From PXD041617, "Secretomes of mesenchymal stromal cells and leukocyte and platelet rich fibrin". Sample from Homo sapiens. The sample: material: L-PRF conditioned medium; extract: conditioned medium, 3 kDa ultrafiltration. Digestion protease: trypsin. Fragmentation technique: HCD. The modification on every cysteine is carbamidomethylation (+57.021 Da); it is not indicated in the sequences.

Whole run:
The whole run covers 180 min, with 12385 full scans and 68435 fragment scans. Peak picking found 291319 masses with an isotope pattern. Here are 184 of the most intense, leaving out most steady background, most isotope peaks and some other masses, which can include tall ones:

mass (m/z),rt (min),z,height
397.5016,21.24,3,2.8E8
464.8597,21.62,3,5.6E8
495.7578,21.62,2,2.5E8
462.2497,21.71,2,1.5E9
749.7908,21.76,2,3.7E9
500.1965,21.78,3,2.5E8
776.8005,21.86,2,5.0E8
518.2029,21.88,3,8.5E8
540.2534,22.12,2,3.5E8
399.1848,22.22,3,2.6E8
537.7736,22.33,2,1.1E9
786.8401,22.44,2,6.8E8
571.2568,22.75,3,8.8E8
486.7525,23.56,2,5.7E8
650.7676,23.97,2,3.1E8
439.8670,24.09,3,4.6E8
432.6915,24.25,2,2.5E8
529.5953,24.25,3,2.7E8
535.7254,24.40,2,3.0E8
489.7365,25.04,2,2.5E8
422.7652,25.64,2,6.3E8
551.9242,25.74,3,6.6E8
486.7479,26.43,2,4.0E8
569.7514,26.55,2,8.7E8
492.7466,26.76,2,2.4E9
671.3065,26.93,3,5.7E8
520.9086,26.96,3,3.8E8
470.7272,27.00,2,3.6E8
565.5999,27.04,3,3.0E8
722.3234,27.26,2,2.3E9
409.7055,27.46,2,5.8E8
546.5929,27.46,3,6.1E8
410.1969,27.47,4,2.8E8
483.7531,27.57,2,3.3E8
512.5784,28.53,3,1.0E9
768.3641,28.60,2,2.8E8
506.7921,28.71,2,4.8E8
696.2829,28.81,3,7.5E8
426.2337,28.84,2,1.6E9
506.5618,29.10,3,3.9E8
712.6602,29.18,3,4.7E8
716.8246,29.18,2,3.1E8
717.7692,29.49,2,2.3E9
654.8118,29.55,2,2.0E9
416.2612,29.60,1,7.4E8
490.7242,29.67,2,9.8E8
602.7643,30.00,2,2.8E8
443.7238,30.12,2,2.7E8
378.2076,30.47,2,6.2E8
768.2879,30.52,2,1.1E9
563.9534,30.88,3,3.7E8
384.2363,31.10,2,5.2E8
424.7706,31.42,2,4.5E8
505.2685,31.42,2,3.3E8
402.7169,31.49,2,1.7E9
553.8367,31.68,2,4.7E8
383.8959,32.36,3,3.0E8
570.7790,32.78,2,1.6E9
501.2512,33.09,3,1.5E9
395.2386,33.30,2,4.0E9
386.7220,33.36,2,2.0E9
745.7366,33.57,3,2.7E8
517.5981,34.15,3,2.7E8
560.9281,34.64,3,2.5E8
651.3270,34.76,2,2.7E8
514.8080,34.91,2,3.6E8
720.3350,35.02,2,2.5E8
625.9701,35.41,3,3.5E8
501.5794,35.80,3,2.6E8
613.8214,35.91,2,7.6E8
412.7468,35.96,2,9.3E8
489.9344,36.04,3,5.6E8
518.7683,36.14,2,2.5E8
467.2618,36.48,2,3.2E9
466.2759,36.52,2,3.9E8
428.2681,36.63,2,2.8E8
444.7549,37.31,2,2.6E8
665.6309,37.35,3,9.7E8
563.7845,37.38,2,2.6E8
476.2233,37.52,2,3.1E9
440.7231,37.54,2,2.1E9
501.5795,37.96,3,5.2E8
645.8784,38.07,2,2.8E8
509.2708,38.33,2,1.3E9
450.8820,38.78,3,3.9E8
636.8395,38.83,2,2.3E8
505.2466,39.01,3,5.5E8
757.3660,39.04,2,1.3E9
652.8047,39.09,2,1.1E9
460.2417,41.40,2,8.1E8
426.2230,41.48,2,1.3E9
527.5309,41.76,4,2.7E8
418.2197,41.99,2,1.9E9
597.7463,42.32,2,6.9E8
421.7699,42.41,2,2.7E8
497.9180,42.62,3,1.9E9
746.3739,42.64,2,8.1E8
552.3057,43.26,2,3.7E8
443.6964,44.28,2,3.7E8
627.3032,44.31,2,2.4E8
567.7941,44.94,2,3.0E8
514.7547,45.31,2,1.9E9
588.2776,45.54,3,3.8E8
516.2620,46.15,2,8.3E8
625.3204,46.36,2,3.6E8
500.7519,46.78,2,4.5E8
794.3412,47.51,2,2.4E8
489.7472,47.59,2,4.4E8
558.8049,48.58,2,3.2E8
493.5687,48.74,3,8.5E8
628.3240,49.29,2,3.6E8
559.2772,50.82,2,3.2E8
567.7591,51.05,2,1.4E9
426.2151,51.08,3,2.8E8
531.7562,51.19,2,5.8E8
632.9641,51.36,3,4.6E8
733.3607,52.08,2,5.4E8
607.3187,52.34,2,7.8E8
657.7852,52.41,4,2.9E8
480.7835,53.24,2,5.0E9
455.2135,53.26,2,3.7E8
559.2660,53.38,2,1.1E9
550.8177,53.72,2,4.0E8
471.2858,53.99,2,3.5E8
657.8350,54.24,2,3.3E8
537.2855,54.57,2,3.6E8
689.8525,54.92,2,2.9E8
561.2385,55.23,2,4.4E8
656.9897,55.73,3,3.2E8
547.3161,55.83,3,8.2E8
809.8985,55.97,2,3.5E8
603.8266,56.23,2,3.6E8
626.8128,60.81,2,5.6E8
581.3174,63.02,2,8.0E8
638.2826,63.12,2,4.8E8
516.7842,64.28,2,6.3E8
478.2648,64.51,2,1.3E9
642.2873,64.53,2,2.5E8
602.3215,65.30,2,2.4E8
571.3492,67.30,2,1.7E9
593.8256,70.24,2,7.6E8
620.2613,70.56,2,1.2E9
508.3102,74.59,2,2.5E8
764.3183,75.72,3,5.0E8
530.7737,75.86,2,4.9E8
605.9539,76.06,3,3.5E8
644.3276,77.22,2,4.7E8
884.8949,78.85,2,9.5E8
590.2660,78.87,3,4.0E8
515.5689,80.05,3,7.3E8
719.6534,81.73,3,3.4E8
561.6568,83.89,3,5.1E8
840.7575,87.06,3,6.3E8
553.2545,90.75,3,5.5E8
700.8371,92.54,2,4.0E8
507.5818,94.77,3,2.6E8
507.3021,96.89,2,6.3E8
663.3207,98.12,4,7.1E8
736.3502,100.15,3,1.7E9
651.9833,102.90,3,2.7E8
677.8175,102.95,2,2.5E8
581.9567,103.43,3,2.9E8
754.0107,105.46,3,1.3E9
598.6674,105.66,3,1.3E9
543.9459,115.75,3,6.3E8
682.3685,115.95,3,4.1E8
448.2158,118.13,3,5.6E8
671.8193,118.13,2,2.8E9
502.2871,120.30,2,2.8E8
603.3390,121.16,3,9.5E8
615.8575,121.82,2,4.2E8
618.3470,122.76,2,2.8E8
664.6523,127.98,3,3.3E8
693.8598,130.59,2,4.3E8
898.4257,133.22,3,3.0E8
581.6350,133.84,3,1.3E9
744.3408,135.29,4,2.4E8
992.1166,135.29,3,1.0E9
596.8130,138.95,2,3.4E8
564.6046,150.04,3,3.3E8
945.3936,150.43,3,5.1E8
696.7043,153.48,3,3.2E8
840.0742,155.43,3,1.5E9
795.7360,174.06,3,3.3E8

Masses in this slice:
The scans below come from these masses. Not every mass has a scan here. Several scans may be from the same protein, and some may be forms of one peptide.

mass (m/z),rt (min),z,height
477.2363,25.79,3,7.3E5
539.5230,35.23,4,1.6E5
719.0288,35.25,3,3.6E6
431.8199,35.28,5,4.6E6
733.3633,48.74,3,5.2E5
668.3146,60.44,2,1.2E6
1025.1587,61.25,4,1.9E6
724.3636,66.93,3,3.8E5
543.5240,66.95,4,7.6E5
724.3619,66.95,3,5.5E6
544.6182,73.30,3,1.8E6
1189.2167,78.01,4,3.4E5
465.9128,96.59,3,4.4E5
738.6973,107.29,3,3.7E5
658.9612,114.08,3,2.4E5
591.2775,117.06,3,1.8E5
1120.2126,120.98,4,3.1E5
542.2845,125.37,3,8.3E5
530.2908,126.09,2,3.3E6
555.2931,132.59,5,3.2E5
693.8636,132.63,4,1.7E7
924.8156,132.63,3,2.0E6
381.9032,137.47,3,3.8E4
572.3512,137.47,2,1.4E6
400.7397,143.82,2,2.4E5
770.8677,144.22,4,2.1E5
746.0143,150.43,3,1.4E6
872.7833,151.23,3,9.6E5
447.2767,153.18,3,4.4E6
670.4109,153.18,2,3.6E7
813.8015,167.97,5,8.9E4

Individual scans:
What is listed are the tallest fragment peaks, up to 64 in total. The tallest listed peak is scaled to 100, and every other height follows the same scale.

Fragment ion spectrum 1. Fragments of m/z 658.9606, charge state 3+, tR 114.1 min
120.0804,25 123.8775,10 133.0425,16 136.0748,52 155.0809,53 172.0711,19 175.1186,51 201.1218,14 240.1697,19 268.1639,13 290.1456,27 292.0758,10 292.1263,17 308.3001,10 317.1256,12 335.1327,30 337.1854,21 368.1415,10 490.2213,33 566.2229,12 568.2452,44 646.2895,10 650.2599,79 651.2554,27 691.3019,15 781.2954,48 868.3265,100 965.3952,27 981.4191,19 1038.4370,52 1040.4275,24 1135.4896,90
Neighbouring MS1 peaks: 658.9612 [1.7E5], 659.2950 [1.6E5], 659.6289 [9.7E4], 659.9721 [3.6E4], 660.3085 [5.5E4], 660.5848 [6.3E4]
Fragment matches: y1 (175.1186) | y2 (290.1456) | y4 (490.2213) | y5 (650.2599) | y6 (781.2954) | y7 (868.3265) | y8 (981.4191) | y9 (1038.4370) | y10 (1135.4896) | y10++ (568.2452) | b2 (172.0711) | b3 (335.1327) | b3-H2O (317.1256) | b5-NH3 (566.2229) | internal-PG (155.0809) | internal-SL (201.1218) | internal-LPG (268.1639) | internal-MC (292.0758) | internal-FGS (292.1263) | Imm-F (120.0804) | Imm-C(cam) (133.0425) | Imm-Y (136.0748)
Call: NGYTFGSLPGLSMCAEDR
Confidence: 0.99
Source protein: Ceruloplasmin (CP, P00450)

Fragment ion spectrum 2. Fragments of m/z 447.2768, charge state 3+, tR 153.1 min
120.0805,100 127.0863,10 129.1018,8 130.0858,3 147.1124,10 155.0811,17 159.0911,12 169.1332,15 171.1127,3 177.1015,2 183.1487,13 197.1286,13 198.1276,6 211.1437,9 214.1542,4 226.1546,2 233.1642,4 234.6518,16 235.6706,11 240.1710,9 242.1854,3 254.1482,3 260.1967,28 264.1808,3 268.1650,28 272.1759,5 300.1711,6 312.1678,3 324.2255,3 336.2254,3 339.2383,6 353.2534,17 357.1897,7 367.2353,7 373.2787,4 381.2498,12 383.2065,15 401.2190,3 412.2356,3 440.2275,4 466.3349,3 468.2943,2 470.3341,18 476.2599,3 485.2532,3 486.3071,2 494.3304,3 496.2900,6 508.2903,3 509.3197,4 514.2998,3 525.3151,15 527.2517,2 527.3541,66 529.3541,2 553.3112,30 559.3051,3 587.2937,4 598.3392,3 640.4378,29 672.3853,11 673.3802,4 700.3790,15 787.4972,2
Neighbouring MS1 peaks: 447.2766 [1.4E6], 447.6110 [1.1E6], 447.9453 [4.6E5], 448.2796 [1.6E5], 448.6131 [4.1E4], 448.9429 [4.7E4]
Fragment matches: y1 (147.1124) | y2 (260.1967) | y3 (373.2787) | y4 (470.3341) | y4++ (235.6706) | y5 (527.3541) | y5++ (264.1808) | y6 (640.4378) | y7 (787.4972) | b2 (197.1286) | b3 (383.2065) | b4 (496.2900) | b5 (553.3112) | b6 (700.3790) | y1-H2O (129.1018) | y1-NH3 (130.0858) | y2-H2O (242.1854) | a2 (169.1332) | a4 (468.2943) | a5 (525.3151) | a6 (672.3853) | internal-GP-CO (127.0863) | internal-GP (155.0811) | internal-LG (171.1127) | internal-PI-CO (183.1487) | internal-PI (211.1437) | internal-LGP (268.1650) | internal-WL-CO (272.1759) | internal-WL (300.1711) | internal-PII (324.2255) | internal-WLG (357.1897) | internal-LGPI (381.2498) | Imm-F (120.0805) | Imm-W (159.0911)
Call: PVWLGFLGPIIK
Confidence: 0.99
Source protein: Ceruloplasmin (CP, P00450)

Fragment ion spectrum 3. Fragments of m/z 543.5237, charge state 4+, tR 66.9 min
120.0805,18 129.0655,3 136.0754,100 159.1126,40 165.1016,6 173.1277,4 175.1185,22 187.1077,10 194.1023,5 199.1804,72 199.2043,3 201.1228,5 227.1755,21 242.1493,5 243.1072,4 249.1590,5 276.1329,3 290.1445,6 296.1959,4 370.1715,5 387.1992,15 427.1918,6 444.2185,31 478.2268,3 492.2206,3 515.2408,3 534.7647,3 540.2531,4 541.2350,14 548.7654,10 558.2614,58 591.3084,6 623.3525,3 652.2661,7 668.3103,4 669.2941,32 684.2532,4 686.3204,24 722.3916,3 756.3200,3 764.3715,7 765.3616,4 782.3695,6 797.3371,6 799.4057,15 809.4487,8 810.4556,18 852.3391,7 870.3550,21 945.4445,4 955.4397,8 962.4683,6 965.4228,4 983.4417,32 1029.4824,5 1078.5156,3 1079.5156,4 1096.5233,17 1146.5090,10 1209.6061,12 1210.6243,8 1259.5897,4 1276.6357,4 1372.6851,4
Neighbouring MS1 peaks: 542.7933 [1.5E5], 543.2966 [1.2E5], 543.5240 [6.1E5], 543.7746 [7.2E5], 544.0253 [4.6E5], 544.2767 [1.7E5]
Fragment matches: y1 (175.1185) | y2 (290.1445) | y3 (387.1992) | y3++ (194.1023) | y4 (444.2185) | y5 (558.2614) | y6 (686.3204) | y7 (799.4057) | y8 (962.4683) | y11 (1276.6357) | b2 (227.1755) | b10 (1096.5233) | b10++ (548.7654) | b11 (1209.6061) | b12 (1372.6851) | y3-NH3 (370.1715) | y4-NH3 (427.1918) | y5-H2O (540.2531) | y5-NH3 (541.2350) | y6-H2O (668.3103) | y6-NH3 (669.2941) | y7-NH3 (782.3695) | y8-NH3 (945.4445) | y11-NH3 (1259.5897) | b3-H2O (296.1959) | b10-H2O (1078.5156) | a2 (199.1804) | internal-SV-CO (159.1126) | internal-IS-CO (173.1277) | internal-SV (187.1077) | internal-IS (201.1228) | internal-LQ (242.1493) | internal-QN (243.1072) | internal-SNIY (478.2268) | Imm-Y (136.0754) | b10-H2O isotope (1079.5156)
Call: LISVDTEHSNIYLQNGPDR
Confidence: 0.99
Source protein: Ceruloplasmin (CP, P00450)

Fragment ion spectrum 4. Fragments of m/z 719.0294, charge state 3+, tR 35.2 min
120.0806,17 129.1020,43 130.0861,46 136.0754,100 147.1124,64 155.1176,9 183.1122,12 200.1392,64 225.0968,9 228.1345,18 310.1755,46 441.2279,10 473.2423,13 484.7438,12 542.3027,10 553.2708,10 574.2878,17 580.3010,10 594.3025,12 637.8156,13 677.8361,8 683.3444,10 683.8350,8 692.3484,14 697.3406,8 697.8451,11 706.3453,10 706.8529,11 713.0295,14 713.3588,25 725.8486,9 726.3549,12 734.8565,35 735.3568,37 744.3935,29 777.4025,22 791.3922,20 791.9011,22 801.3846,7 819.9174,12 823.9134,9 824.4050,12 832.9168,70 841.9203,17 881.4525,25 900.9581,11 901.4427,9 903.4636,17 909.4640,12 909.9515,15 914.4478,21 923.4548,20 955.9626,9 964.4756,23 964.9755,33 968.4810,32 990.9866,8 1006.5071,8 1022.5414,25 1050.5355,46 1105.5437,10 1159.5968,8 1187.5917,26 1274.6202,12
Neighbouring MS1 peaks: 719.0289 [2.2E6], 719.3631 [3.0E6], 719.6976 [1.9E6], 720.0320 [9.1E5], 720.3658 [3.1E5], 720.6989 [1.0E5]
Fragment matches: y1 (147.1124) | y2 (310.1755) | y3 (473.2423) | y4 (574.2878) | y6 (744.3935) | y7 (881.4525) | y7++ (441.2279) | y8 (968.4810) | y8++ (484.7438) | y9 (1105.5437) | y9++ (553.2708) | y16++ (964.4756) | b2 (228.1345) | b5 (542.3027) | b8 (903.4636) | b9 (1050.5355) | b10 (1187.5917) | b10++ (594.3025) | b11 (1274.6202) | b11++ (637.8156) | b12++ (706.3453) | b13++ (734.8565) | b14++ (791.3922) | b15++ (841.9203) | b16++ (923.4548) | y1-H2O (129.1020) | y1-NH3 (130.0861) | y16-NH3++ (955.9626) | b12-H2O++ (697.3406) | b13-H2O++ (725.8486) | b15-H2O++ (832.9168) | b16-H2O++ (914.4478) | a2 (200.1392) | a9 (1022.5414) | a10 (1159.5968) | parent-H2O+++ (713.0295) | parent-NH3+++ (713.3588) | internal-HS (225.0968) | Imm-F (120.0806) | Imm-Y (136.0754) | b12-H2O++ isotope (697.8451) | b12++ isotope (706.8529) | b13-H2O++ isotope (726.3549) | b13++ isotope (735.3568) | b14++ isotope (791.9011) | y16++ isotope (964.9755)
Call: NLASRPYTFHSHGITYYK
Confidence: 0.99
Source protein: Ceruloplasmin (CP, P00450)

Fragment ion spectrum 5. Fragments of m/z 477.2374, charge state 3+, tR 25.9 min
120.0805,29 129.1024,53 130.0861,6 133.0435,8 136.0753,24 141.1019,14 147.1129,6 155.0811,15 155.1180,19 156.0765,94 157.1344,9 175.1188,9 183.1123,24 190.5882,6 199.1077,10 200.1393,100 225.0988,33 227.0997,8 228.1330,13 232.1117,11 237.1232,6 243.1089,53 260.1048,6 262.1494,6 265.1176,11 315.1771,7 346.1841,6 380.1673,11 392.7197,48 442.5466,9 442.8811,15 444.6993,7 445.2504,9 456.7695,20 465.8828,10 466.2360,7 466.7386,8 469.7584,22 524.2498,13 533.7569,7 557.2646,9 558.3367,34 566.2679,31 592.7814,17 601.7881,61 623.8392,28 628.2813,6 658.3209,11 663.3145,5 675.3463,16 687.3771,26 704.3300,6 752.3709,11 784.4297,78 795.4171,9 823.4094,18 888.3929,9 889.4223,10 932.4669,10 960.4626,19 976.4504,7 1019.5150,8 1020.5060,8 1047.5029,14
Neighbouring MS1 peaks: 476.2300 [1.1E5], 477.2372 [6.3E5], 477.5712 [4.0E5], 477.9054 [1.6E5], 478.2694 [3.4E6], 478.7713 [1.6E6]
Compared with scan 4, the neutral mass is about 725.38 Da lighter. The peaks in common include scan 4's b2. Moved by the same mass, divided by the ion's charge: that scan's y7 to 156.0765 (y1 here), y8 to 243.1089 (y2 here), y9 to 380.1673 (y3 here), y9++ to 190.5882 (y3++ here), y16++ to 601.7881 (y10++ here).
Fragment matches: y1 (156.0765) | y2 (243.1089) | y3 (380.1673) | y3++ (190.5882) | y5 (628.2813) | y7 (888.3929) | y7++ (444.6993) | y9++ (566.2679) | y10++ (601.7881) | y11++ (658.3209) | b2 (228.1330) | y2-H2O (225.0988) | y9-H2O++ (557.2646) | y10-H2O++ (592.7814) | a2 (200.1393) | internal-YT-CO (237.1232) | internal-YT (265.1176) | internal-ASR (315.1771) | Imm-F (120.0805) | Imm-Y (136.0753)
Call: NLASRPYTFHSH
Confidence: 0.99
Source protein: Ceruloplasmin (CP, P00450)

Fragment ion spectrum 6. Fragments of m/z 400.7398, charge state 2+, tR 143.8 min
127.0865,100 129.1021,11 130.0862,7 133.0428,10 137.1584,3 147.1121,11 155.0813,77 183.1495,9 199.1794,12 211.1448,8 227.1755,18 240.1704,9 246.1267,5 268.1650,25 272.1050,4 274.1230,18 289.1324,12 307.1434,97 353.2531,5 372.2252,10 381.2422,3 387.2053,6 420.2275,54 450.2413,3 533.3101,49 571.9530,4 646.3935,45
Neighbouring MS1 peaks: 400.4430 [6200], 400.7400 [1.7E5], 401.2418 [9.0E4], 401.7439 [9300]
Fragment matches: y1 (147.1121) | y2 (307.1434) | y3 (420.2275) | y4 (533.3101) | y5 (646.3935) | y6++ (372.2252) | b2 (155.0813) | b3 (268.1650) | y1-H2O (129.1021) | y1-NH3 (130.0862) | y2-H2O (289.1324) | a2 (127.0865) | a3 (240.1704) | internal-PL-CO (183.1495) | internal-LI-CO (199.1794) | internal-PL (211.1448) | internal-LI (227.1755) | internal-IC-CO (246.1267) | internal-IC (274.1230) | internal-IIC (387.2053) | Imm-C(cam) (133.0428)
Call: GPLIICK
Confidence: 0.50
Not ruled out: GPLLICK (0.50)
Mass alone cannot separate the I and L versions.
Source protein: Ceruloplasmin (CP, P00450) (or a close relative)

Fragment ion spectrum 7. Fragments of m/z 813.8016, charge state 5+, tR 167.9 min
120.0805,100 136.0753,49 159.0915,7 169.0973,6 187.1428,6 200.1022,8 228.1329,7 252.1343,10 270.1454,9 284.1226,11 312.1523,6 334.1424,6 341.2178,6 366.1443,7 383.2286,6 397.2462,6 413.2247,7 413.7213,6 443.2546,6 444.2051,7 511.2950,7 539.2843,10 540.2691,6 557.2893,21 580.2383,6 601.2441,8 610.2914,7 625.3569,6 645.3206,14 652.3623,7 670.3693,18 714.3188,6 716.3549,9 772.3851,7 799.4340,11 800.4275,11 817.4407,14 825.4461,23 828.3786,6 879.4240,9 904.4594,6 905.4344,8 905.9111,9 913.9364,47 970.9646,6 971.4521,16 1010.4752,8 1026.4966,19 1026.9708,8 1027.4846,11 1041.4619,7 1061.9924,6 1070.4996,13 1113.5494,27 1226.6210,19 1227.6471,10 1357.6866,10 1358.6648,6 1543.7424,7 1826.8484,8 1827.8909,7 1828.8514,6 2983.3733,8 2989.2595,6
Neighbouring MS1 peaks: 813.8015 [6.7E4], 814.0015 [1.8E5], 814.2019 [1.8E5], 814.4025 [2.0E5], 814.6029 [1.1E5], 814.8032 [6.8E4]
Fragment matches: y3 (397.2462) | y4 (511.2950) | y8 (1026.4966) | y9 (1113.5494) | y10 (1226.6210) | y11 (1357.6866) | y12 (1543.7424) | y12++ (772.3851) | y15 (1826.8484) | y15++ (913.9364) | y16++ (970.9646) | y18++ (1070.4996) | y26+++ (1027.4846) | b4 (443.2546) | b5 (557.2893) | b6 (670.3693) | b7 (817.4407) | y13-NH3++ (828.3786) | y15-NH3++ (905.4344) | y18-NH3++ (1061.9924) | b3-H2O (312.1523) | b5-H2O (539.2843) | b5-NH3 (540.2691) | b6-H2O (652.3623) | b7-H2O (799.4340) | b7-NH3 (800.4275) | internal-PA (169.0973) | internal-AQ (200.1022) | internal-IN (228.1329) | internal-PAT-H2O (252.1343) | internal-PAT (270.1454) | internal-PGE (284.1226) | internal-INL (341.2178) | internal-AYM (366.1443) | internal-PATL (383.2286) | internal-DTIN (444.2051) | internal-PGEWM (601.2441) | internal-PATLFD (645.3206) | internal-PGEWML (714.3188) | Imm-F (120.0805) | Imm-Y (136.0753) | Imm-W (159.0915)
Call: IDTINLFPATLFDAYMVAQNPGEWMLSCQNLNHLK
Confidence: 0.90
Source protein: Ceruloplasmin (CP, P00450)

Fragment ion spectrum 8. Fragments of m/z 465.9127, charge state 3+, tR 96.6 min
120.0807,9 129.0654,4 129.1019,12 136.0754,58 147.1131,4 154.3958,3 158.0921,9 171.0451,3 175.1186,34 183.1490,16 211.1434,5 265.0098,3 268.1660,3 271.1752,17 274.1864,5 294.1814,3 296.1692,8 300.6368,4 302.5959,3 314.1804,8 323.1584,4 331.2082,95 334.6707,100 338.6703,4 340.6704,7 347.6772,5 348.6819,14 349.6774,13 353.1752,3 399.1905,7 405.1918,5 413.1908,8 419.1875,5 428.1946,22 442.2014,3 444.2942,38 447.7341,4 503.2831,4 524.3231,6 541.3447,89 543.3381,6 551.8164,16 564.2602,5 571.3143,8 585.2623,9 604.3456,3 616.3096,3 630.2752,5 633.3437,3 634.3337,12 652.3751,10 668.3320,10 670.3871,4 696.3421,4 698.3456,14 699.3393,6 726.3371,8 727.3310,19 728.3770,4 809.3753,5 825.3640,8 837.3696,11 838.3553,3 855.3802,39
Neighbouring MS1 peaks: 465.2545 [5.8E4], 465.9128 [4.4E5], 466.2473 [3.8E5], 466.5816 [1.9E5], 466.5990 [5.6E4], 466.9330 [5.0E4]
Fragment matches: y1 (175.1186) | y2 (274.1864) | y3 (331.2082) | y4 (444.2942) | y5 (541.3447) | y5++ (271.1752) | y6++ (347.6772) | y8++ (447.7341) | y11++ (634.3337) | b2 (129.0654) | b8 (855.3802) | y1-NH3 (158.0921) | y3-NH3 (314.1804) | y5-NH3 (524.3231) | y6-H2O++ (338.6703) | b8-H2O (837.3696) | internal-PL-CO (183.1490) | internal-PL (211.1434) | internal-PIG (268.1660) | internal-PLSIE(+23.96) (564.2602) | Imm-Y (136.0754)
Call: GAYPLSIEPIGVR with an aluminium ion in place of three protons (+23.958 Da); the site is not settled
Confidence: 0.90
Source protein: Ceruloplasmin (CP, P00450)

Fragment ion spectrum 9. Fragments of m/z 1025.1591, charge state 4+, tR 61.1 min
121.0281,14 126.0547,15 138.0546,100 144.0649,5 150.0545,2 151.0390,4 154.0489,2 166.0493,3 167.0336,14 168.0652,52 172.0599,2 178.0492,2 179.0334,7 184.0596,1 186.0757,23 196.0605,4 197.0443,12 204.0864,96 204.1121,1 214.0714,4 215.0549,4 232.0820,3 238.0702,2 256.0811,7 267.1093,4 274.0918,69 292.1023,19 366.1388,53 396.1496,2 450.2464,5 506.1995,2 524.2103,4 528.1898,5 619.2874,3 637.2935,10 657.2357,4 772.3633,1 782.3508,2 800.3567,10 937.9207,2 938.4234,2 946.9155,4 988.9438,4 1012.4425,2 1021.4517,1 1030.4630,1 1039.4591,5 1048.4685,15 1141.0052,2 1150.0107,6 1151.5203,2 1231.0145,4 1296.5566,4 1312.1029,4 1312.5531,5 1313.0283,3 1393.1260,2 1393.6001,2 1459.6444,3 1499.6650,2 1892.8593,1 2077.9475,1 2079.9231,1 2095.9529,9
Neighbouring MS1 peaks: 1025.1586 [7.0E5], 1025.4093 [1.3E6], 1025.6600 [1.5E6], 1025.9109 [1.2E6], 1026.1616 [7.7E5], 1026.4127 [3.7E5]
Fragment matches: y3 (450.2464) | b2 (267.1093) | b3 (396.1496) | b5 (524.2103) | b6 (637.2935) | b7 (800.3567) | b9 (1012.4425) | b5-H2O (506.1995) | b6-H2O (619.2874) | b7-H2O (782.3508) | a7 (772.3633) | oxonium HexNAc fragment (138.0546) | oxonium HexNAc fragment (144.0649) | oxonium HexNAc-2H2O (168.0652) | oxonium HexNAc-H2O (186.0757) | oxonium HexNAc (204.0864) | oxonium NeuAc-H2O (274.0918) | oxonium NeuAc (292.1023) | oxonium HexHexNAc (366.1388) | oxonium Hex2HexNAc (528.1898) | oxonium HexHexNAcNeuAc (657.2357) | Y0++ (946.9155) | Y1++ (1048.4685) | Y2++ (1150.0107) | Y0 (1892.8593)
Call: EHEGAIYPDN(+2204.77)TTDFQR
Confidence: 0.90
Source protein: Ceruloplasmin (CP, P00450)

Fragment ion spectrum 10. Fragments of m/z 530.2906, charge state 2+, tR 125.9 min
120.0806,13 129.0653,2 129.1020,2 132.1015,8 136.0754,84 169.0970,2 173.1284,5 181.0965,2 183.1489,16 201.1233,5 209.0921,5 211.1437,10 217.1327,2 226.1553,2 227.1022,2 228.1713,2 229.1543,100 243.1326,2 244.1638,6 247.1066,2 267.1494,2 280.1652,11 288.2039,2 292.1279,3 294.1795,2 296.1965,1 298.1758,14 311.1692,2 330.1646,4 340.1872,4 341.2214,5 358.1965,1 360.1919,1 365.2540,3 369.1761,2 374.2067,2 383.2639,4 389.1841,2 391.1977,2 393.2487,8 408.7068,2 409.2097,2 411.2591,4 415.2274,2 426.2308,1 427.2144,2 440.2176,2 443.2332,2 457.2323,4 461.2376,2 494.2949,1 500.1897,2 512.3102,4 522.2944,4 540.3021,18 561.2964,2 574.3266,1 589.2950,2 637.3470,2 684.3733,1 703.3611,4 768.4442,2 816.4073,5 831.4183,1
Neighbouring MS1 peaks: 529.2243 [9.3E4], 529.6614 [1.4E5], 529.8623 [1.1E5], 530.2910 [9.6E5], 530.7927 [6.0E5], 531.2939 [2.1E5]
Fragment matches: y1 (132.1015) | y2 (229.1543) | y3 (358.1965) | y7 (768.4442) | b2 (129.0653) | b3 (292.1279) | b4 (389.1841) | b6 (589.2950) | b8 (831.4183) | y2-H2O (211.1437) | y3-H2O (340.1872) | y5-H2O (540.3021) | b7-H2O (684.3733) | a6 (561.2964) | internal-LS-CO (173.1284) | internal-LS (201.1233) | internal-EP-H2O (209.0921) | internal-EP (227.1022) | internal-IE (243.1326) | internal-PLS-H2O (280.1652) | internal-PLS (298.1758) | internal-SIE (330.1646) | internal-YPL (374.2067) | internal-PLSI (411.2591) | internal-SIEP (427.2144) | internal-YPLS (461.2376) | Imm-Y (136.0754)
Call: GAYPLSIEPI
Confidence: 0.99
Source protein: Ceruloplasmin (CP, P00450)

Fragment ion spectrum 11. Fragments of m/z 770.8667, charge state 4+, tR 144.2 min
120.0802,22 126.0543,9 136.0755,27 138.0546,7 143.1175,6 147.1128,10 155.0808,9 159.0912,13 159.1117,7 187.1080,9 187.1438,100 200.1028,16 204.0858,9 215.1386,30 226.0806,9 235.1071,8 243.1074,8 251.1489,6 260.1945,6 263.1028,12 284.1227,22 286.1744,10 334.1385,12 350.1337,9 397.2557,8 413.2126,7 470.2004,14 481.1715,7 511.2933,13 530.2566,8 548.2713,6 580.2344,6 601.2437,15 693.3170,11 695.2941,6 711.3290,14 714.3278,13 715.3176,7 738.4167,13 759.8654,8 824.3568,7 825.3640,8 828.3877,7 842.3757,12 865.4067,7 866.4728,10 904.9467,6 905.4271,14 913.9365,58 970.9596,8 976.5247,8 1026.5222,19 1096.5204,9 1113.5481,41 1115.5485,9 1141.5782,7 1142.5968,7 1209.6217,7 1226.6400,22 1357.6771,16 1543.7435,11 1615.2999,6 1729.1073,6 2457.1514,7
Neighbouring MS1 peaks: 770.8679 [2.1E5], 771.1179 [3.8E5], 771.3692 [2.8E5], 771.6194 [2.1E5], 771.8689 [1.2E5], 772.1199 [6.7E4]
Against scan 7, the neutral mass is about 984.53 Da lighter. Shared peaks include scan 7's y3, y4, y9, y10, y11, y12, y15++ and y16++.
Fragment matches: y1 (147.1128) | y2 (260.1945) | y3 (397.2557) | y4 (511.2933) | y6 (738.4167) | y7 (866.4728) | y8 (1026.5222) | y9 (1113.5481) | y10 (1226.6400) | y11 (1357.6771) | y12 (1543.7435) | y14++ (865.4067) | y15++ (913.9365) | y16++ (970.9596) | b2 (215.1386) | b5 (548.2713) | b6 (711.3290) | b7 (842.3757) | y9-NH3 (1096.5204) | y10-NH3 (1209.6217) | y13-NH3++ (828.3877) | y15-H2O++ (904.9467) | y15-NH3++ (905.4271) | b5-H2O (530.2566) | b6-H2O (693.3170) | b7-H2O (824.3568) | a2 (187.1438) | internal-PG (155.0808) | internal-AQ (200.1028) | internal-AY (235.1071) | internal-QN (243.1074) | internal-HL (251.1489) | internal-FD (263.1028) | internal-PGE (284.1227) | internal-FDA (334.1385) | internal-DAY (350.1337) | internal-VAQN (413.2126) | internal-PGEW (470.2004) | internal-DAYM (481.1715) | internal-PGEWM (601.2437) | internal-PGEWML (714.3278) | Imm-F (120.0802) | Imm-Y (136.0755) | Imm-W (159.0912)
Call: TLFDAYMVAQNPGEWMLSCQNLNHLK
Confidence: 0.99
Source protein: Ceruloplasmin (CP, P00450)

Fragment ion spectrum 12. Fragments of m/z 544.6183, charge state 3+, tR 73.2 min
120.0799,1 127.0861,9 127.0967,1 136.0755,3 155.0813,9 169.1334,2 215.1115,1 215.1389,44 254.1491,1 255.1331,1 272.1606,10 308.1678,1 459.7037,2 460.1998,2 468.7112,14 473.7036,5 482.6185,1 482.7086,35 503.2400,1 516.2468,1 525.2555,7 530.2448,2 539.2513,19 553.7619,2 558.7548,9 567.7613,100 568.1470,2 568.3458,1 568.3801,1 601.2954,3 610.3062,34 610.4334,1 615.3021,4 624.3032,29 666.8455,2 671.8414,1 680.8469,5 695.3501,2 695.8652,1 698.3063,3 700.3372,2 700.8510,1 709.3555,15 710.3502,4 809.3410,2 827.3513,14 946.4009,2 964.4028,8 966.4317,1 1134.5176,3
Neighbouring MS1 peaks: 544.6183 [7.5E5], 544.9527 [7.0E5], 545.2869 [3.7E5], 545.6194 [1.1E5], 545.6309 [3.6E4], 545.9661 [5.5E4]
Fragment matches: y2 (215.1389) | y3 (272.1606) | b6 (698.3063) | b7 (827.3513) | b8 (964.4028) | b8++ (482.7086) | b9++ (539.2513) | b10 (1134.5176) | b10++ (567.7613) | b11++ (624.3032) | b12++ (680.8469) | b13++ (709.3555) | y3-H2O (254.1491) | b7-H2O (809.3410) | b8-H2O (946.4009) | b8-H2O++ (473.7036) | b9-H2O++ (530.2448) | b10-H2O++ (558.7548) | b11-H2O++ (615.3021) | b12-H2O++ (671.8414) | internal-GP-CO (127.0861) | internal-GP (155.0813)
Call: ERGPEEEHLGILGPV
Confidence: 0.99
Source protein: Ceruloplasmin (CP, P00450)

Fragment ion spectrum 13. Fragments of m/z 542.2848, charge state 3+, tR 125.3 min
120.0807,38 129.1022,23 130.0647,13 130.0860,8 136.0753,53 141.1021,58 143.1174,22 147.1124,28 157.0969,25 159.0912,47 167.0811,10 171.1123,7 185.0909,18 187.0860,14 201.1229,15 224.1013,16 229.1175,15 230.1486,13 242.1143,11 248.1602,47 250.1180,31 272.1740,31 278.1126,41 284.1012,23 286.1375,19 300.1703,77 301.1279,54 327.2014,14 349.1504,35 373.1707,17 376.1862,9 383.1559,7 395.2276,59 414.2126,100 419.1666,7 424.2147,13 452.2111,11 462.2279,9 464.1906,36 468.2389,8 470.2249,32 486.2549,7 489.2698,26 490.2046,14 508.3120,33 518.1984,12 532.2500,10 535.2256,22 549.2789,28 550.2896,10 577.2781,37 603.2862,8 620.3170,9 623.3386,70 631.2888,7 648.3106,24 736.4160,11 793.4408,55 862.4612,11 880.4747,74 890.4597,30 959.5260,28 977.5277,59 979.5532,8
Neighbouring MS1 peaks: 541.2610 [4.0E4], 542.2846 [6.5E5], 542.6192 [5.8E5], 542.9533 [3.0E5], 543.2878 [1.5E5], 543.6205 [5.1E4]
Fragment matches: y1 (147.1124) | y2 (248.1602) | y3 (395.2276) | y4 (508.3120) | y5 (623.3386) | y6 (736.4160) | y7 (793.4408) | y8 (880.4747) | y9 (977.5277) | y9++ (489.2698) | b2 (300.1703) | b3 (414.2126) | b4 (577.2781) | b5 (648.3106) | y1-H2O (129.1022) | y1-NH3 (130.0860) | y2-H2O (230.1486) | y8-H2O (862.4612) | y9-H2O (959.5260) | b5-NH3 (631.2888) | a2 (272.1740) | a4 (549.2789) | a5 (620.3170) | internal-GI-CO (143.1174) | internal-PS-CO (157.0969) | internal-PS-H2O (167.0811) | internal-GI (171.1123) | internal-PS (185.0909) | internal-ID-CO (201.1229) | internal-PSG-H2O (224.1013) | internal-ID (229.1175) | internal-PSG (242.1143) | internal-NY-CO (250.1180) | internal-NY (278.1126) | internal-GID (286.1375) | internal-WN (301.1279) | internal-NYA (349.1504) | internal-SGID (373.1707) | internal-DIF (376.1862) | internal-WNY (464.1906) | internal-PSGID (470.2249) | internal-WNYA (535.2256) | Imm-F (120.0807) | Imm-Y (136.0753) | Imm-W (159.0912)
Call: IWNYAPSGIDIFTK
Confidence: 0.99
Source protein: Ceruloplasmin (CP, P00450)

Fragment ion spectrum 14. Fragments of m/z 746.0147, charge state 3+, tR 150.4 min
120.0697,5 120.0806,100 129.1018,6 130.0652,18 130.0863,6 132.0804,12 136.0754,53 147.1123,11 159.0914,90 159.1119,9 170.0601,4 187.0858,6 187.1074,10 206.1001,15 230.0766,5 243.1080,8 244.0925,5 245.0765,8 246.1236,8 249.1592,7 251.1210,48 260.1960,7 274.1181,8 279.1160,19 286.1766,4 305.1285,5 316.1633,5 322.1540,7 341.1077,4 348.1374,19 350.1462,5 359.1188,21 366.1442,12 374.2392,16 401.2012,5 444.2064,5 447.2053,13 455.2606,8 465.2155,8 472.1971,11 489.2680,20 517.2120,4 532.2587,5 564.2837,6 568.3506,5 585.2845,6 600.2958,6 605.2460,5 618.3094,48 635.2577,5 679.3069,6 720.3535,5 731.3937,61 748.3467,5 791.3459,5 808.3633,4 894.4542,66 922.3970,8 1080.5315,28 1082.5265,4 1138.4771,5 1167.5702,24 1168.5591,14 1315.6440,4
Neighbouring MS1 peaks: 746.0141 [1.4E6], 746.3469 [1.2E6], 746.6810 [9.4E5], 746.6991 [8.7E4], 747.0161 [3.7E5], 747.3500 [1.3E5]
Fragment matches: y1 (147.1123) | y2 (260.1960) | y3 (374.2392) | y4 (489.2680) | y5 (618.3094) | y6 (731.3937) | y7 (894.4542) | y8 (1080.5315) | y9 (1167.5702) | b2 (279.1160) | b3 (366.1442) | b4 (465.2155) | b5 (564.2837) | b6 (679.3069) | b8 (922.3970) | y1-H2O (129.1018) | y1-NH3 (130.0863) | y5-H2O (600.2958) | y8-NH3++ (532.2587) | b3-H2O (348.1374) | b4-H2O (447.2053) | b10-H2O (1138.4771) | a2 (251.1210) | internal-SV-CO (159.1119) | internal-SV (187.1074) | internal-DN (230.0766) | internal-EN (244.0925) | internal-DE (245.0765) | internal-SW-CO (246.1236) | internal-SW (274.1181) | internal-SVV (286.1766) | internal-WY-CO (322.1540) | internal-DEN-H2O (341.1077) | internal-WY (350.1462) | internal-DEN (359.1188) | internal-SVVD (401.2012) | Imm-F (120.0806) | Imm-Y (136.0754) | Imm-W (159.0914)
Call: MFSVVDENFSWYLEDNIK
Confidence: 0.99
Source protein: Ceruloplasmin (CP, P00450)

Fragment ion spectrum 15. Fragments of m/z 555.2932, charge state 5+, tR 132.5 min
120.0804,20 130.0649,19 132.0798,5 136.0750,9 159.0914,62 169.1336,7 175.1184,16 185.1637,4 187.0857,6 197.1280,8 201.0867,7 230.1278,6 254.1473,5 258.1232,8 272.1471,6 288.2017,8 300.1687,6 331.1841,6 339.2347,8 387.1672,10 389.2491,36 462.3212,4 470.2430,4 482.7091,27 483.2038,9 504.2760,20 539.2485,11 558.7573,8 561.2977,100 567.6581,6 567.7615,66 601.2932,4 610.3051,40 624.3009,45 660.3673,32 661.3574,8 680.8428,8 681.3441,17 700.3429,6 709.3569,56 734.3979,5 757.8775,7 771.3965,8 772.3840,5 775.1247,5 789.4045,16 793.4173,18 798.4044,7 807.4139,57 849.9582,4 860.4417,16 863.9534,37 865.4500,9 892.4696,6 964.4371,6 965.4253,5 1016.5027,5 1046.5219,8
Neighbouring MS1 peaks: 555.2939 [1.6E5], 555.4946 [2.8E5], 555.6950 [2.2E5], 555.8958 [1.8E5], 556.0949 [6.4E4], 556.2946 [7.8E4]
Relative to scan 12, this peptide measures about 1140.60 Da heavier. The peaks in common include scan 12's b8++, b9++, b10++, b11++, b12++ and b13++.
Fragment matches: y1 (175.1184) | y2 (288.2017) | y3 (389.2491) | y4 (504.2760) | y5 (561.2977) | y6 (660.3673) | y7 (789.4045) | y8 (860.4417) | y9 (1046.5219) | b8++ (482.7091) | b9++ (539.2485) | b10++ (567.7615) | b11++ (624.3009) | b12++ (680.8428) | b13++ (709.3569) | b14++ (757.8775) | b15++ (807.4139) | b16++ (863.9534) | y5-H2O++ (272.1471) | y7-H2O (771.3965) | y7-NH3 (772.3840) | b10-H2O++ (558.7573) | b13-H2O++ (700.3429) | b15-H2O++ (798.4044) | internal-PV-CO (169.1336) | internal-PV (197.1280) | internal-AE (201.0867) | internal-WA-CO (230.1278) | internal-GPV (254.1473) | internal-WA (258.1232) | internal-IW (300.1687) | internal-WAE (387.1672) | Imm-W (159.0914)
Call: ERGPEEEHLGILGPVIWAEVGDTIR
Confidence: 0.99
Source protein: Ceruloplasmin (CP, P00450)

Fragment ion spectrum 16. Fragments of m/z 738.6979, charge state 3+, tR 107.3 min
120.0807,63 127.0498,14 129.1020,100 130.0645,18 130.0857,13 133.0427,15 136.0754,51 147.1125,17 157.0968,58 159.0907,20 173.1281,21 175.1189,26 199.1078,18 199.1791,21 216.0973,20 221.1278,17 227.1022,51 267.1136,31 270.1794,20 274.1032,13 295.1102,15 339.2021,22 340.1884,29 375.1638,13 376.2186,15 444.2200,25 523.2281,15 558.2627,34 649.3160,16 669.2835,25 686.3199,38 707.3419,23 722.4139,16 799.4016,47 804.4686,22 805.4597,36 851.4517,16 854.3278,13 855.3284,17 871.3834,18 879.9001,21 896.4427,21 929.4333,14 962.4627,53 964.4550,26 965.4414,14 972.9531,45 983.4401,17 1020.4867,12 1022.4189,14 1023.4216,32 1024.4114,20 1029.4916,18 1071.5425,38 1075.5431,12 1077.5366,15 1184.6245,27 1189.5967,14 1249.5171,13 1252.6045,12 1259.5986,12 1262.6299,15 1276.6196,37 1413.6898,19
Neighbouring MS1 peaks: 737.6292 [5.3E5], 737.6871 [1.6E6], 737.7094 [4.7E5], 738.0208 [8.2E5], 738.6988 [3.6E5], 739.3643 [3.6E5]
Against scan 3, this peptide measures about 43.01 Da heavier. Shared peaks include that scan's y1, y4, y5, y6, y7, y8 and y11. Moved by the same mass: scan 3's b2 to 270.1794, b11 to 1252.6045.
Fragment matches: y1 (175.1189) | y4 (444.2200) | y5 (558.2627) | y6 (686.3199) | y7 (799.4016) | y8 (962.4627) | y9 (1075.5431) | y10 (1189.5967) | y11 (1276.6196) | y12 (1413.6898) | y12++ (707.3419) | y15++ (879.9001) | y16++ (929.4333) | y17++ (972.9531) | y18++ (1029.4916) | b1 (157.0968) | b2 (270.1794) | b11 (1252.6045) | b18++ (1020.4867) | y6-NH3 (669.2835) | y11-NH3 (1259.5986) | y15-NH3++ (871.3834) | b3-H2O (339.2021) | a1 (129.1020) | Imm-Y (136.0754)
Call: (+43.01)-LISVDTEHSNIYLQNGPDR
Confidence: 0.85
Not ruled out: anything else (0.15)
Source protein: Ceruloplasmin (CP, P00450)

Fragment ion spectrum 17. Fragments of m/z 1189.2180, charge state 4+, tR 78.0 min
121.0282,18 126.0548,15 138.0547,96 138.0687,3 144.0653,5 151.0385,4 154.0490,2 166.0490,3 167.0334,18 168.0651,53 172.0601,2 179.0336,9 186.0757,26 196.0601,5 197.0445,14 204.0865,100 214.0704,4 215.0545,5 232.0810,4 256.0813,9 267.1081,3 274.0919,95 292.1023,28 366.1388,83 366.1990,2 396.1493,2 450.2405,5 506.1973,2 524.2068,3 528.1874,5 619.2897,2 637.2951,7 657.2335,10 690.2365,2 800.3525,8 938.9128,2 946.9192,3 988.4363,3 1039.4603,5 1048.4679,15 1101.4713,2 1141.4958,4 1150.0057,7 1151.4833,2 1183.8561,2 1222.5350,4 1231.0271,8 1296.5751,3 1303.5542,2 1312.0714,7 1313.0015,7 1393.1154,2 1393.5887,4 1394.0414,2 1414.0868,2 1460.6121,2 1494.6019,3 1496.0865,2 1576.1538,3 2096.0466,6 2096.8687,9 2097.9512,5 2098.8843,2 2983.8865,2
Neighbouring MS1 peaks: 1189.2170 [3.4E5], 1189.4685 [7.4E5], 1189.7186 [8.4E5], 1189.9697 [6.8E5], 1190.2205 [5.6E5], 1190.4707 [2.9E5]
Fragment matches: y3 (450.2405) | b2 (267.1081) | b3 (396.1493) | b5 (524.2068) | b6 (637.2951) | b7 (800.3525) | b5-H2O (506.1973) | oxonium HexNAc fragment (138.0547) | oxonium HexNAc fragment (144.0653) | oxonium HexNAc-2H2O (168.0651) | oxonium HexNAc-H2O (186.0757) | oxonium HexNAc (204.0865) | oxonium NeuAc-H2O (274.0919) | oxonium NeuAc (292.1023) | oxonium HexHexNAc (366.1388) | oxonium Hex2HexNAc (528.1874) | oxonium HexHexNAcNeuAc (657.2335) | Y0++ (946.9192) | Y1++ (1048.4679) | Y2++ (1150.0057) | Y3++ (1231.0271)
Call: EHEGAIYPDN(+2861.00)TTDFQR
Confidence: 0.90
Source protein: Ceruloplasmin (CP, P00450)

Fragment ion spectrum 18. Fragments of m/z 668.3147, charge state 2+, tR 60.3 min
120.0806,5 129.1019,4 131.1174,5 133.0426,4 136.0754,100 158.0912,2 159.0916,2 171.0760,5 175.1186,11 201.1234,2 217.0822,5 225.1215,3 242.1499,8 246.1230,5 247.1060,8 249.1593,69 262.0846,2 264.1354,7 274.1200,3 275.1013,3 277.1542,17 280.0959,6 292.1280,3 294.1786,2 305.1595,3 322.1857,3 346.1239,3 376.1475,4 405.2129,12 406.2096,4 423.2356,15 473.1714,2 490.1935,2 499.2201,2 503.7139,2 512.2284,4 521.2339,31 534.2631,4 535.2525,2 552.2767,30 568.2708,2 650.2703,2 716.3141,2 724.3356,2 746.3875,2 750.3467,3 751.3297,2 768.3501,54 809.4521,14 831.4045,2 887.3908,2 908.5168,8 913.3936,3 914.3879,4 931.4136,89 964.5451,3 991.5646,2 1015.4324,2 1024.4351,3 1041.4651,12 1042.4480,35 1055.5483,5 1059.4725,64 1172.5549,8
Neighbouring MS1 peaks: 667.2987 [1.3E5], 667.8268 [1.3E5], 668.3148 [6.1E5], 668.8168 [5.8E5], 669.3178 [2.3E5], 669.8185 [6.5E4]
Fragment matches: y1 (175.1186) | y2 (322.1857) | y3 (423.2356) | y4 (552.2767) | y6 (768.3501) | y7 (931.4136) | y8 (1059.4725) | y9 (1172.5549) | b2 (277.1542) | b3 (405.2129) | b4 (568.2708) | b7 (913.3936) | y1-NH3 (158.0912) | y2-NH3 (305.1595) | y3-NH3 (406.2096) | y4-H2O (534.2631) | y4-NH3 (535.2525) | y5-NH3 (650.2703) | y6-H2O (750.3467) | y6-NH3 (751.3297) | y7-NH3 (914.3879) | y8-H2O (1041.4651) | y8-NH3 (1042.4480) | y8-H2O++ (521.2339) | a2 (249.1593) | internal-TD (217.0822) | internal-LQ (242.1499) | internal-QY-CO (264.1354) | internal-QY (292.1280) | internal-TDE (346.1239) | Imm-F (120.0806) | Imm-Y (136.0754)
Call: YLQYTDETFR
Confidence: 0.99
Source protein: Ceruloplasmin (CP, P00450)

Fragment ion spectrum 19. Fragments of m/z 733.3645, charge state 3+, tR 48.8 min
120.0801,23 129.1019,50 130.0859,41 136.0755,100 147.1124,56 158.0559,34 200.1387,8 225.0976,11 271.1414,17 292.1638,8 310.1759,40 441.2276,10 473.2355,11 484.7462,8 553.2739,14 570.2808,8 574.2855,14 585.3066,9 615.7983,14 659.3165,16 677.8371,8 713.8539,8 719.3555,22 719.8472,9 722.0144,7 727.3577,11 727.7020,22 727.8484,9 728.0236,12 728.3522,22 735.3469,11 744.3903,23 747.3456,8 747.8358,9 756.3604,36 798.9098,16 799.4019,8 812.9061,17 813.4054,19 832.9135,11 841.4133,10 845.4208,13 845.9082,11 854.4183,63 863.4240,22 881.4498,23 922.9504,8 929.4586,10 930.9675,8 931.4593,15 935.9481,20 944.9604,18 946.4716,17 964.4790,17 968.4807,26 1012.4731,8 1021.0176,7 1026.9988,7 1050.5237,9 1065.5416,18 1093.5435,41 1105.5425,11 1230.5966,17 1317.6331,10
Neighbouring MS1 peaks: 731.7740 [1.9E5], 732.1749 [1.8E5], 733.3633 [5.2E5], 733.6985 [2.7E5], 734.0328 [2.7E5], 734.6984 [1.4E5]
Relative to scan 4, this peptide measures about 43.01 Da heavier. Shared peaks include scan 4's y6, y7, y7++, y8, y8++, y9, y9++ and y16++. Shifted by that mass: scan 4's b2 to 271.1414, b5 to 585.3066, b8 to 946.4716, b9 to 1093.5435, b10 to 1230.5966.
Fragment matches: y1 (147.1124) | y2 (310.1759) | y3 (473.2355) | y4 (574.2855) | y6 (744.3903) | y7 (881.4498) | y7++ (441.2276) | y8 (968.4807) | y8++ (484.7462) | y9 (1105.5425) | y9++ (553.2739) | y16++ (964.4790) | y17++ (1021.0176) | b1 (158.0559) | b2 (271.1414) | b5 (585.3066) | b7 (845.4208) | b8 (946.4716) | b9 (1093.5435) | b10 (1230.5966) | b10++ (615.7983) | b11 (1317.6331) | b11++ (659.3165) | b12++ (727.8484) | b13++ (756.3604) | b14++ (812.9061) | b15++ (863.4240) | b16++ (944.9604) | y1-H2O (129.1019) | y1-NH3 (130.0859) | y2-H2O (292.1638) | b13-H2O++ (747.3456) | b15-H2O++ (854.4183) | b16-H2O++ (935.9481) | a9 (1065.5416) | parent-H2O+++ (727.3577) | internal-HS (225.0976) | Imm-F (120.0801) | Imm-Y (136.0755) | b14++ isotope (813.4054)
Call: (+43.01)-NLASRPYTFHSHGITYYK
Confidence: 0.90
Source protein: Ceruloplasmin (CP, P00450)

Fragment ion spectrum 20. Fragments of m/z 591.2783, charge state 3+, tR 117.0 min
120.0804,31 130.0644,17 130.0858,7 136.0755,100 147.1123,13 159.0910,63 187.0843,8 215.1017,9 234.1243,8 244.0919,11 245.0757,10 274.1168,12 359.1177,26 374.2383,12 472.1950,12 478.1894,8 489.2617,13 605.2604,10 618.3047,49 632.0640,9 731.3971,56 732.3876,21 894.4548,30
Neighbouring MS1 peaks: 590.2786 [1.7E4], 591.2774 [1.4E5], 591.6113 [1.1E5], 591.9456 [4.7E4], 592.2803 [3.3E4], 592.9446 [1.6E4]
Compared with scan 14, the neutral mass is about 464.21 Da lighter. The peaks in common include that scan's y1, y3, y4, y5, y6 and y7. Shifted by that mass: that scan's b6 to 215.1017 (b2 here).
Fragment matches: y1 (147.1123) | y3 (374.2383) | y4 (489.2617) | y5 (618.3047) | y6 (731.3971) | y7 (894.4548) | b2 (215.1017) | b5 (605.2604) | y1-NH3 (130.0858) | internal-EN (244.0919) | internal-DE (245.0757) | internal-SW (274.1168) | internal-DEN (359.1177) | internal-ENFS (478.1894) | Imm-F (120.0804) | Imm-Y (136.0755) | Imm-W (159.0910)
Call: VDENFSWYLEDNIK
Confidence: 0.99
Source protein: Ceruloplasmin (CP, P00450)

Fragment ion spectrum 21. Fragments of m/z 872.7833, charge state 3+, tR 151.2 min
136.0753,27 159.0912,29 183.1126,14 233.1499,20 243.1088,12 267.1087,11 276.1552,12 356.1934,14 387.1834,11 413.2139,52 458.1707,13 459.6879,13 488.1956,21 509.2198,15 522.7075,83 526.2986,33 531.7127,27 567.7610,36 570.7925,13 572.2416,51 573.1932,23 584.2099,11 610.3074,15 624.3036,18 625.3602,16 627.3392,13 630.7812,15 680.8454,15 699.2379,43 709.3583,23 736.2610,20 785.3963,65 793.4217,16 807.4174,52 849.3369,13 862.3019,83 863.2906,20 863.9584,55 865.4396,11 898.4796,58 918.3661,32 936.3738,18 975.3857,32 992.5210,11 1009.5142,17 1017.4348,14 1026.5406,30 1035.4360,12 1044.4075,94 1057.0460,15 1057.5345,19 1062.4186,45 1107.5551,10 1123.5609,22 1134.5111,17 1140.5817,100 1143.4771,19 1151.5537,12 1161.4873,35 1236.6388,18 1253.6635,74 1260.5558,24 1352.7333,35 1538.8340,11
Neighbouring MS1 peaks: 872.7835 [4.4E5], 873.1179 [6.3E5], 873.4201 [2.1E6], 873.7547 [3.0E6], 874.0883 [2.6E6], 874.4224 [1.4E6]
Relative to scan 15, this peptide measures about 156.10 Da lighter. The peaks in common include that scan's b10++, b11++, b12++, b13++, b15++ and b16++. Shifted by that mass: that scan's y3 to 233.1499 (y2 here).
Fragment matches: y2 (233.1499) | b10 (1134.5111) | b10++ (567.7610) | b11++ (624.3036) | b12++ (680.8454) | b13++ (709.3583) | b15++ (807.4174) | b16++ (863.9584) | b18++ (992.5210) | b19++ (1057.0460) | y4-H2O (387.1834) | Imm-W (159.0912)
Call: ERGPEEEHLGILGPVIWAEVGDTI
Confidence: 0.90
Source protein: Ceruloplasmin (CP, P00450)

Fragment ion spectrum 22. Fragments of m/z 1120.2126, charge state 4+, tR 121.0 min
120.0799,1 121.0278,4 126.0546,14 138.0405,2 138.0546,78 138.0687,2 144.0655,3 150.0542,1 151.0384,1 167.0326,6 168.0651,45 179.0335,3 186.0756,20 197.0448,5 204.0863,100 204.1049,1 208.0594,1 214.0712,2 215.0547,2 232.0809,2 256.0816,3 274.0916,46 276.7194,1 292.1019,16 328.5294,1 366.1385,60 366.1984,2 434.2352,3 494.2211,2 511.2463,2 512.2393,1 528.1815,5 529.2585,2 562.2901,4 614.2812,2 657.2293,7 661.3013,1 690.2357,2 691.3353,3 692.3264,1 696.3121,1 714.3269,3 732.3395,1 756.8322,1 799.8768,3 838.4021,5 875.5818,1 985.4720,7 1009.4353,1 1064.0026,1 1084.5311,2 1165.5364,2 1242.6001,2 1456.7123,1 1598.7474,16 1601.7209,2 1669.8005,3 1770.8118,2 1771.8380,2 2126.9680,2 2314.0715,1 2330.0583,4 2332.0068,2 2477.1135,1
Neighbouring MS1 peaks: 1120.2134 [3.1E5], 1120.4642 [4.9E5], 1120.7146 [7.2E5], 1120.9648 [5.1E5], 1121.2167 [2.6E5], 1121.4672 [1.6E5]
Fragment matches: y4 (434.2352) | y5 (562.2901) | y6 (691.3353) | y7 (838.4021) | y8 (985.4720) | y9 (1084.5311) | y11 (1242.6001) | y15 (1598.7474) | y15++ (799.8768) | y16 (1669.8005) | y17 (1770.8118) | b5 (529.2585) | y13-NH3++ (714.3269) | b5-H2O (511.2463) | b5-NH3 (512.2393) | oxonium HexNAc fragment (138.0546) | oxonium HexNAc fragment (144.0655) | oxonium HexNAc-2H2O (168.0651) | oxonium HexNAc-H2O (186.0756) | oxonium HexNAc (204.0863) | oxonium HexHexNAc (366.1385) | Y0++ (1064.0026) | Y1++ (1165.5364) | Y0 (2126.9680) | Y1 (2330.0583) | Imm-F (120.0799)
Call: ENLTAPGSDSAVFFEQGTTR plus an N-glycan near 2351 Da; its composition is open
Confidence: 0.90
Source protein: Ceruloplasmin (CP, P00450)

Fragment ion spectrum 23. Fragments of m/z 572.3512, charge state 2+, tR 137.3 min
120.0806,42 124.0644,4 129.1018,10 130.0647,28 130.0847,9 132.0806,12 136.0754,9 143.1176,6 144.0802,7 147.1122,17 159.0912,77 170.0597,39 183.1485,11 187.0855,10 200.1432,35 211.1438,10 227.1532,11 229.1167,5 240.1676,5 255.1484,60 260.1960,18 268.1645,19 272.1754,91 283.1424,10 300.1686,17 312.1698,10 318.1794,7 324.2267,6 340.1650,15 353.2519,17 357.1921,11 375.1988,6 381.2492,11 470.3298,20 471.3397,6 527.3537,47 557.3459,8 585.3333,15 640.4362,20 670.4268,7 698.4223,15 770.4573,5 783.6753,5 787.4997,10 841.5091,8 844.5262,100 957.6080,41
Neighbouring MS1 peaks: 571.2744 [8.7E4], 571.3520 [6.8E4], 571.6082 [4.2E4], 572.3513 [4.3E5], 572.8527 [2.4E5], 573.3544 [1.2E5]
Against scan 2, this peptide measures about 196.12 Da lighter. The peaks in common include that scan's y1, y2, y4, y5, y6 and y7. Shifted by that mass: scan 2's b4 to 300.1686 (b2 here), b5 to 357.1921 (b3 here).
Fragment matches: y1 (147.1122) | y2 (260.1960) | y4 (470.3298) | y5 (527.3537) | y6 (640.4362) | y7 (787.4997) | y8 (844.5262) | y9 (957.6080) | b2 (300.1686) | b3 (357.1921) | y1-H2O (129.1018) | y1-NH3 (130.0847) | a2 (272.1754) | internal-PI-CO (183.1485) | internal-PI (211.1438) | internal-LGP (268.1645) | internal-LGF (318.1794) | internal-PII (324.2267) | internal-GFLG (375.1988) | internal-LGPI (381.2492) | Imm-F (120.0806) | Imm-W (159.0912)
Call: WLGFLGPIIK
Confidence: 0.99
Source protein: Ceruloplasmin (CP, P00450)

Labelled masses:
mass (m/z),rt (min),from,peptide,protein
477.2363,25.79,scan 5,NLASRPYTFHSH,CP
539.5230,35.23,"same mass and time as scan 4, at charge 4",NLASRPYTFHSHGITYYK,CP
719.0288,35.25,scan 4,NLASRPYTFHSHGITYYK,CP
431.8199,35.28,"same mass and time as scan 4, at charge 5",NLASRPYTFHSHGITYYK,CP
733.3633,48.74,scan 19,(+43.01)-NLASRPYTFHSHGITYYK,CP
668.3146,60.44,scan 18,YLQYTDETFR,CP
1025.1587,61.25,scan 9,EHEGAIYPDN(+2204.77)TTDFQR,CP
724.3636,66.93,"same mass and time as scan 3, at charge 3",LISVDTEHSNIYLQNGPDR,CP
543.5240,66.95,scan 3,LISVDTEHSNIYLQNGPDR,CP
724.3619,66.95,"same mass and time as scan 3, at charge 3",LISVDTEHSNIYLQNGPDR,CP
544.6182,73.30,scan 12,ERGPEEEHLGILGPV,CP
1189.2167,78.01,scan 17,EHEGAIYPDN(+2861.00)TTDFQR,CP
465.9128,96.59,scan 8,GAYPLSIEPIGVR with an aluminium ion in place of three protons (+23.958 Da); the site is not settled,CP
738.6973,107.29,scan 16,(+43.01)-LISVDTEHSNIYLQNGPDR,CP
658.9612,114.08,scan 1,NGYTFGSLPGLSMCAEDR,CP
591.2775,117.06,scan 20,VDENFSWYLEDNIK,CP
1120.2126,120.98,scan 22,"ENLTAPGSDSAVFFEQGTTR with an N-glycan of about 2351 Da, composition not settled",CP
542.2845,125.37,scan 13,IWNYAPSGIDIFTK,CP
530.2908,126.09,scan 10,GAYPLSIEPI,CP
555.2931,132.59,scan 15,ERGPEEEHLGILGPVIWAEVGDTIR,CP
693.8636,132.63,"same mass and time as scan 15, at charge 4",ERGPEEEHLGILGPVIWAEVGDTIR,CP
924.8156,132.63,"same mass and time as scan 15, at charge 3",ERGPEEEHLGILGPVIWAEVGDTIR,CP
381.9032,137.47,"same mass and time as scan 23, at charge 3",WLGFLGPIIK,CP
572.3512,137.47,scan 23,WLGFLGPIIK,CP
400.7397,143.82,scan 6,GPLIICK (I or L uncertain),CP (or a close relative)
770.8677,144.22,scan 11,TLFDAYMVAQNPGEWMLSCQNLNHLK,CP
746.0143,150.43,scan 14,MFSVVDENFSWYLEDNIK,CP
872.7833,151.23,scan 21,ERGPEEEHLGILGPVIWAEVGDTI,CP
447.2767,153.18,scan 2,PVWLGFLGPIIK,CP
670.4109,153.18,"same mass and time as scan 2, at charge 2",PVWLGFLGPIIK,CP
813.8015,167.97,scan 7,IDTINLFPATLFDAYMVAQNPGEWMLSCQNLNHLK,CP

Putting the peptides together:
- Scans 1, 2, 3, 4, 5, 6, 7, 8, 9, 10, 11, 12, 13, 14, 15, 16, 17, 18, 19, 20, 21, 22 and 23: 20 peptides of Ceruloplasmin (CP, P00450). These scans cover residues 44-62, 72-81, 87-98, 111-144, 195-201, 220-237, 263-280, 311-345, 382-415, 438-462 and 469-481 of its 1065 residues. 1 of the peptides could also come from a close relative.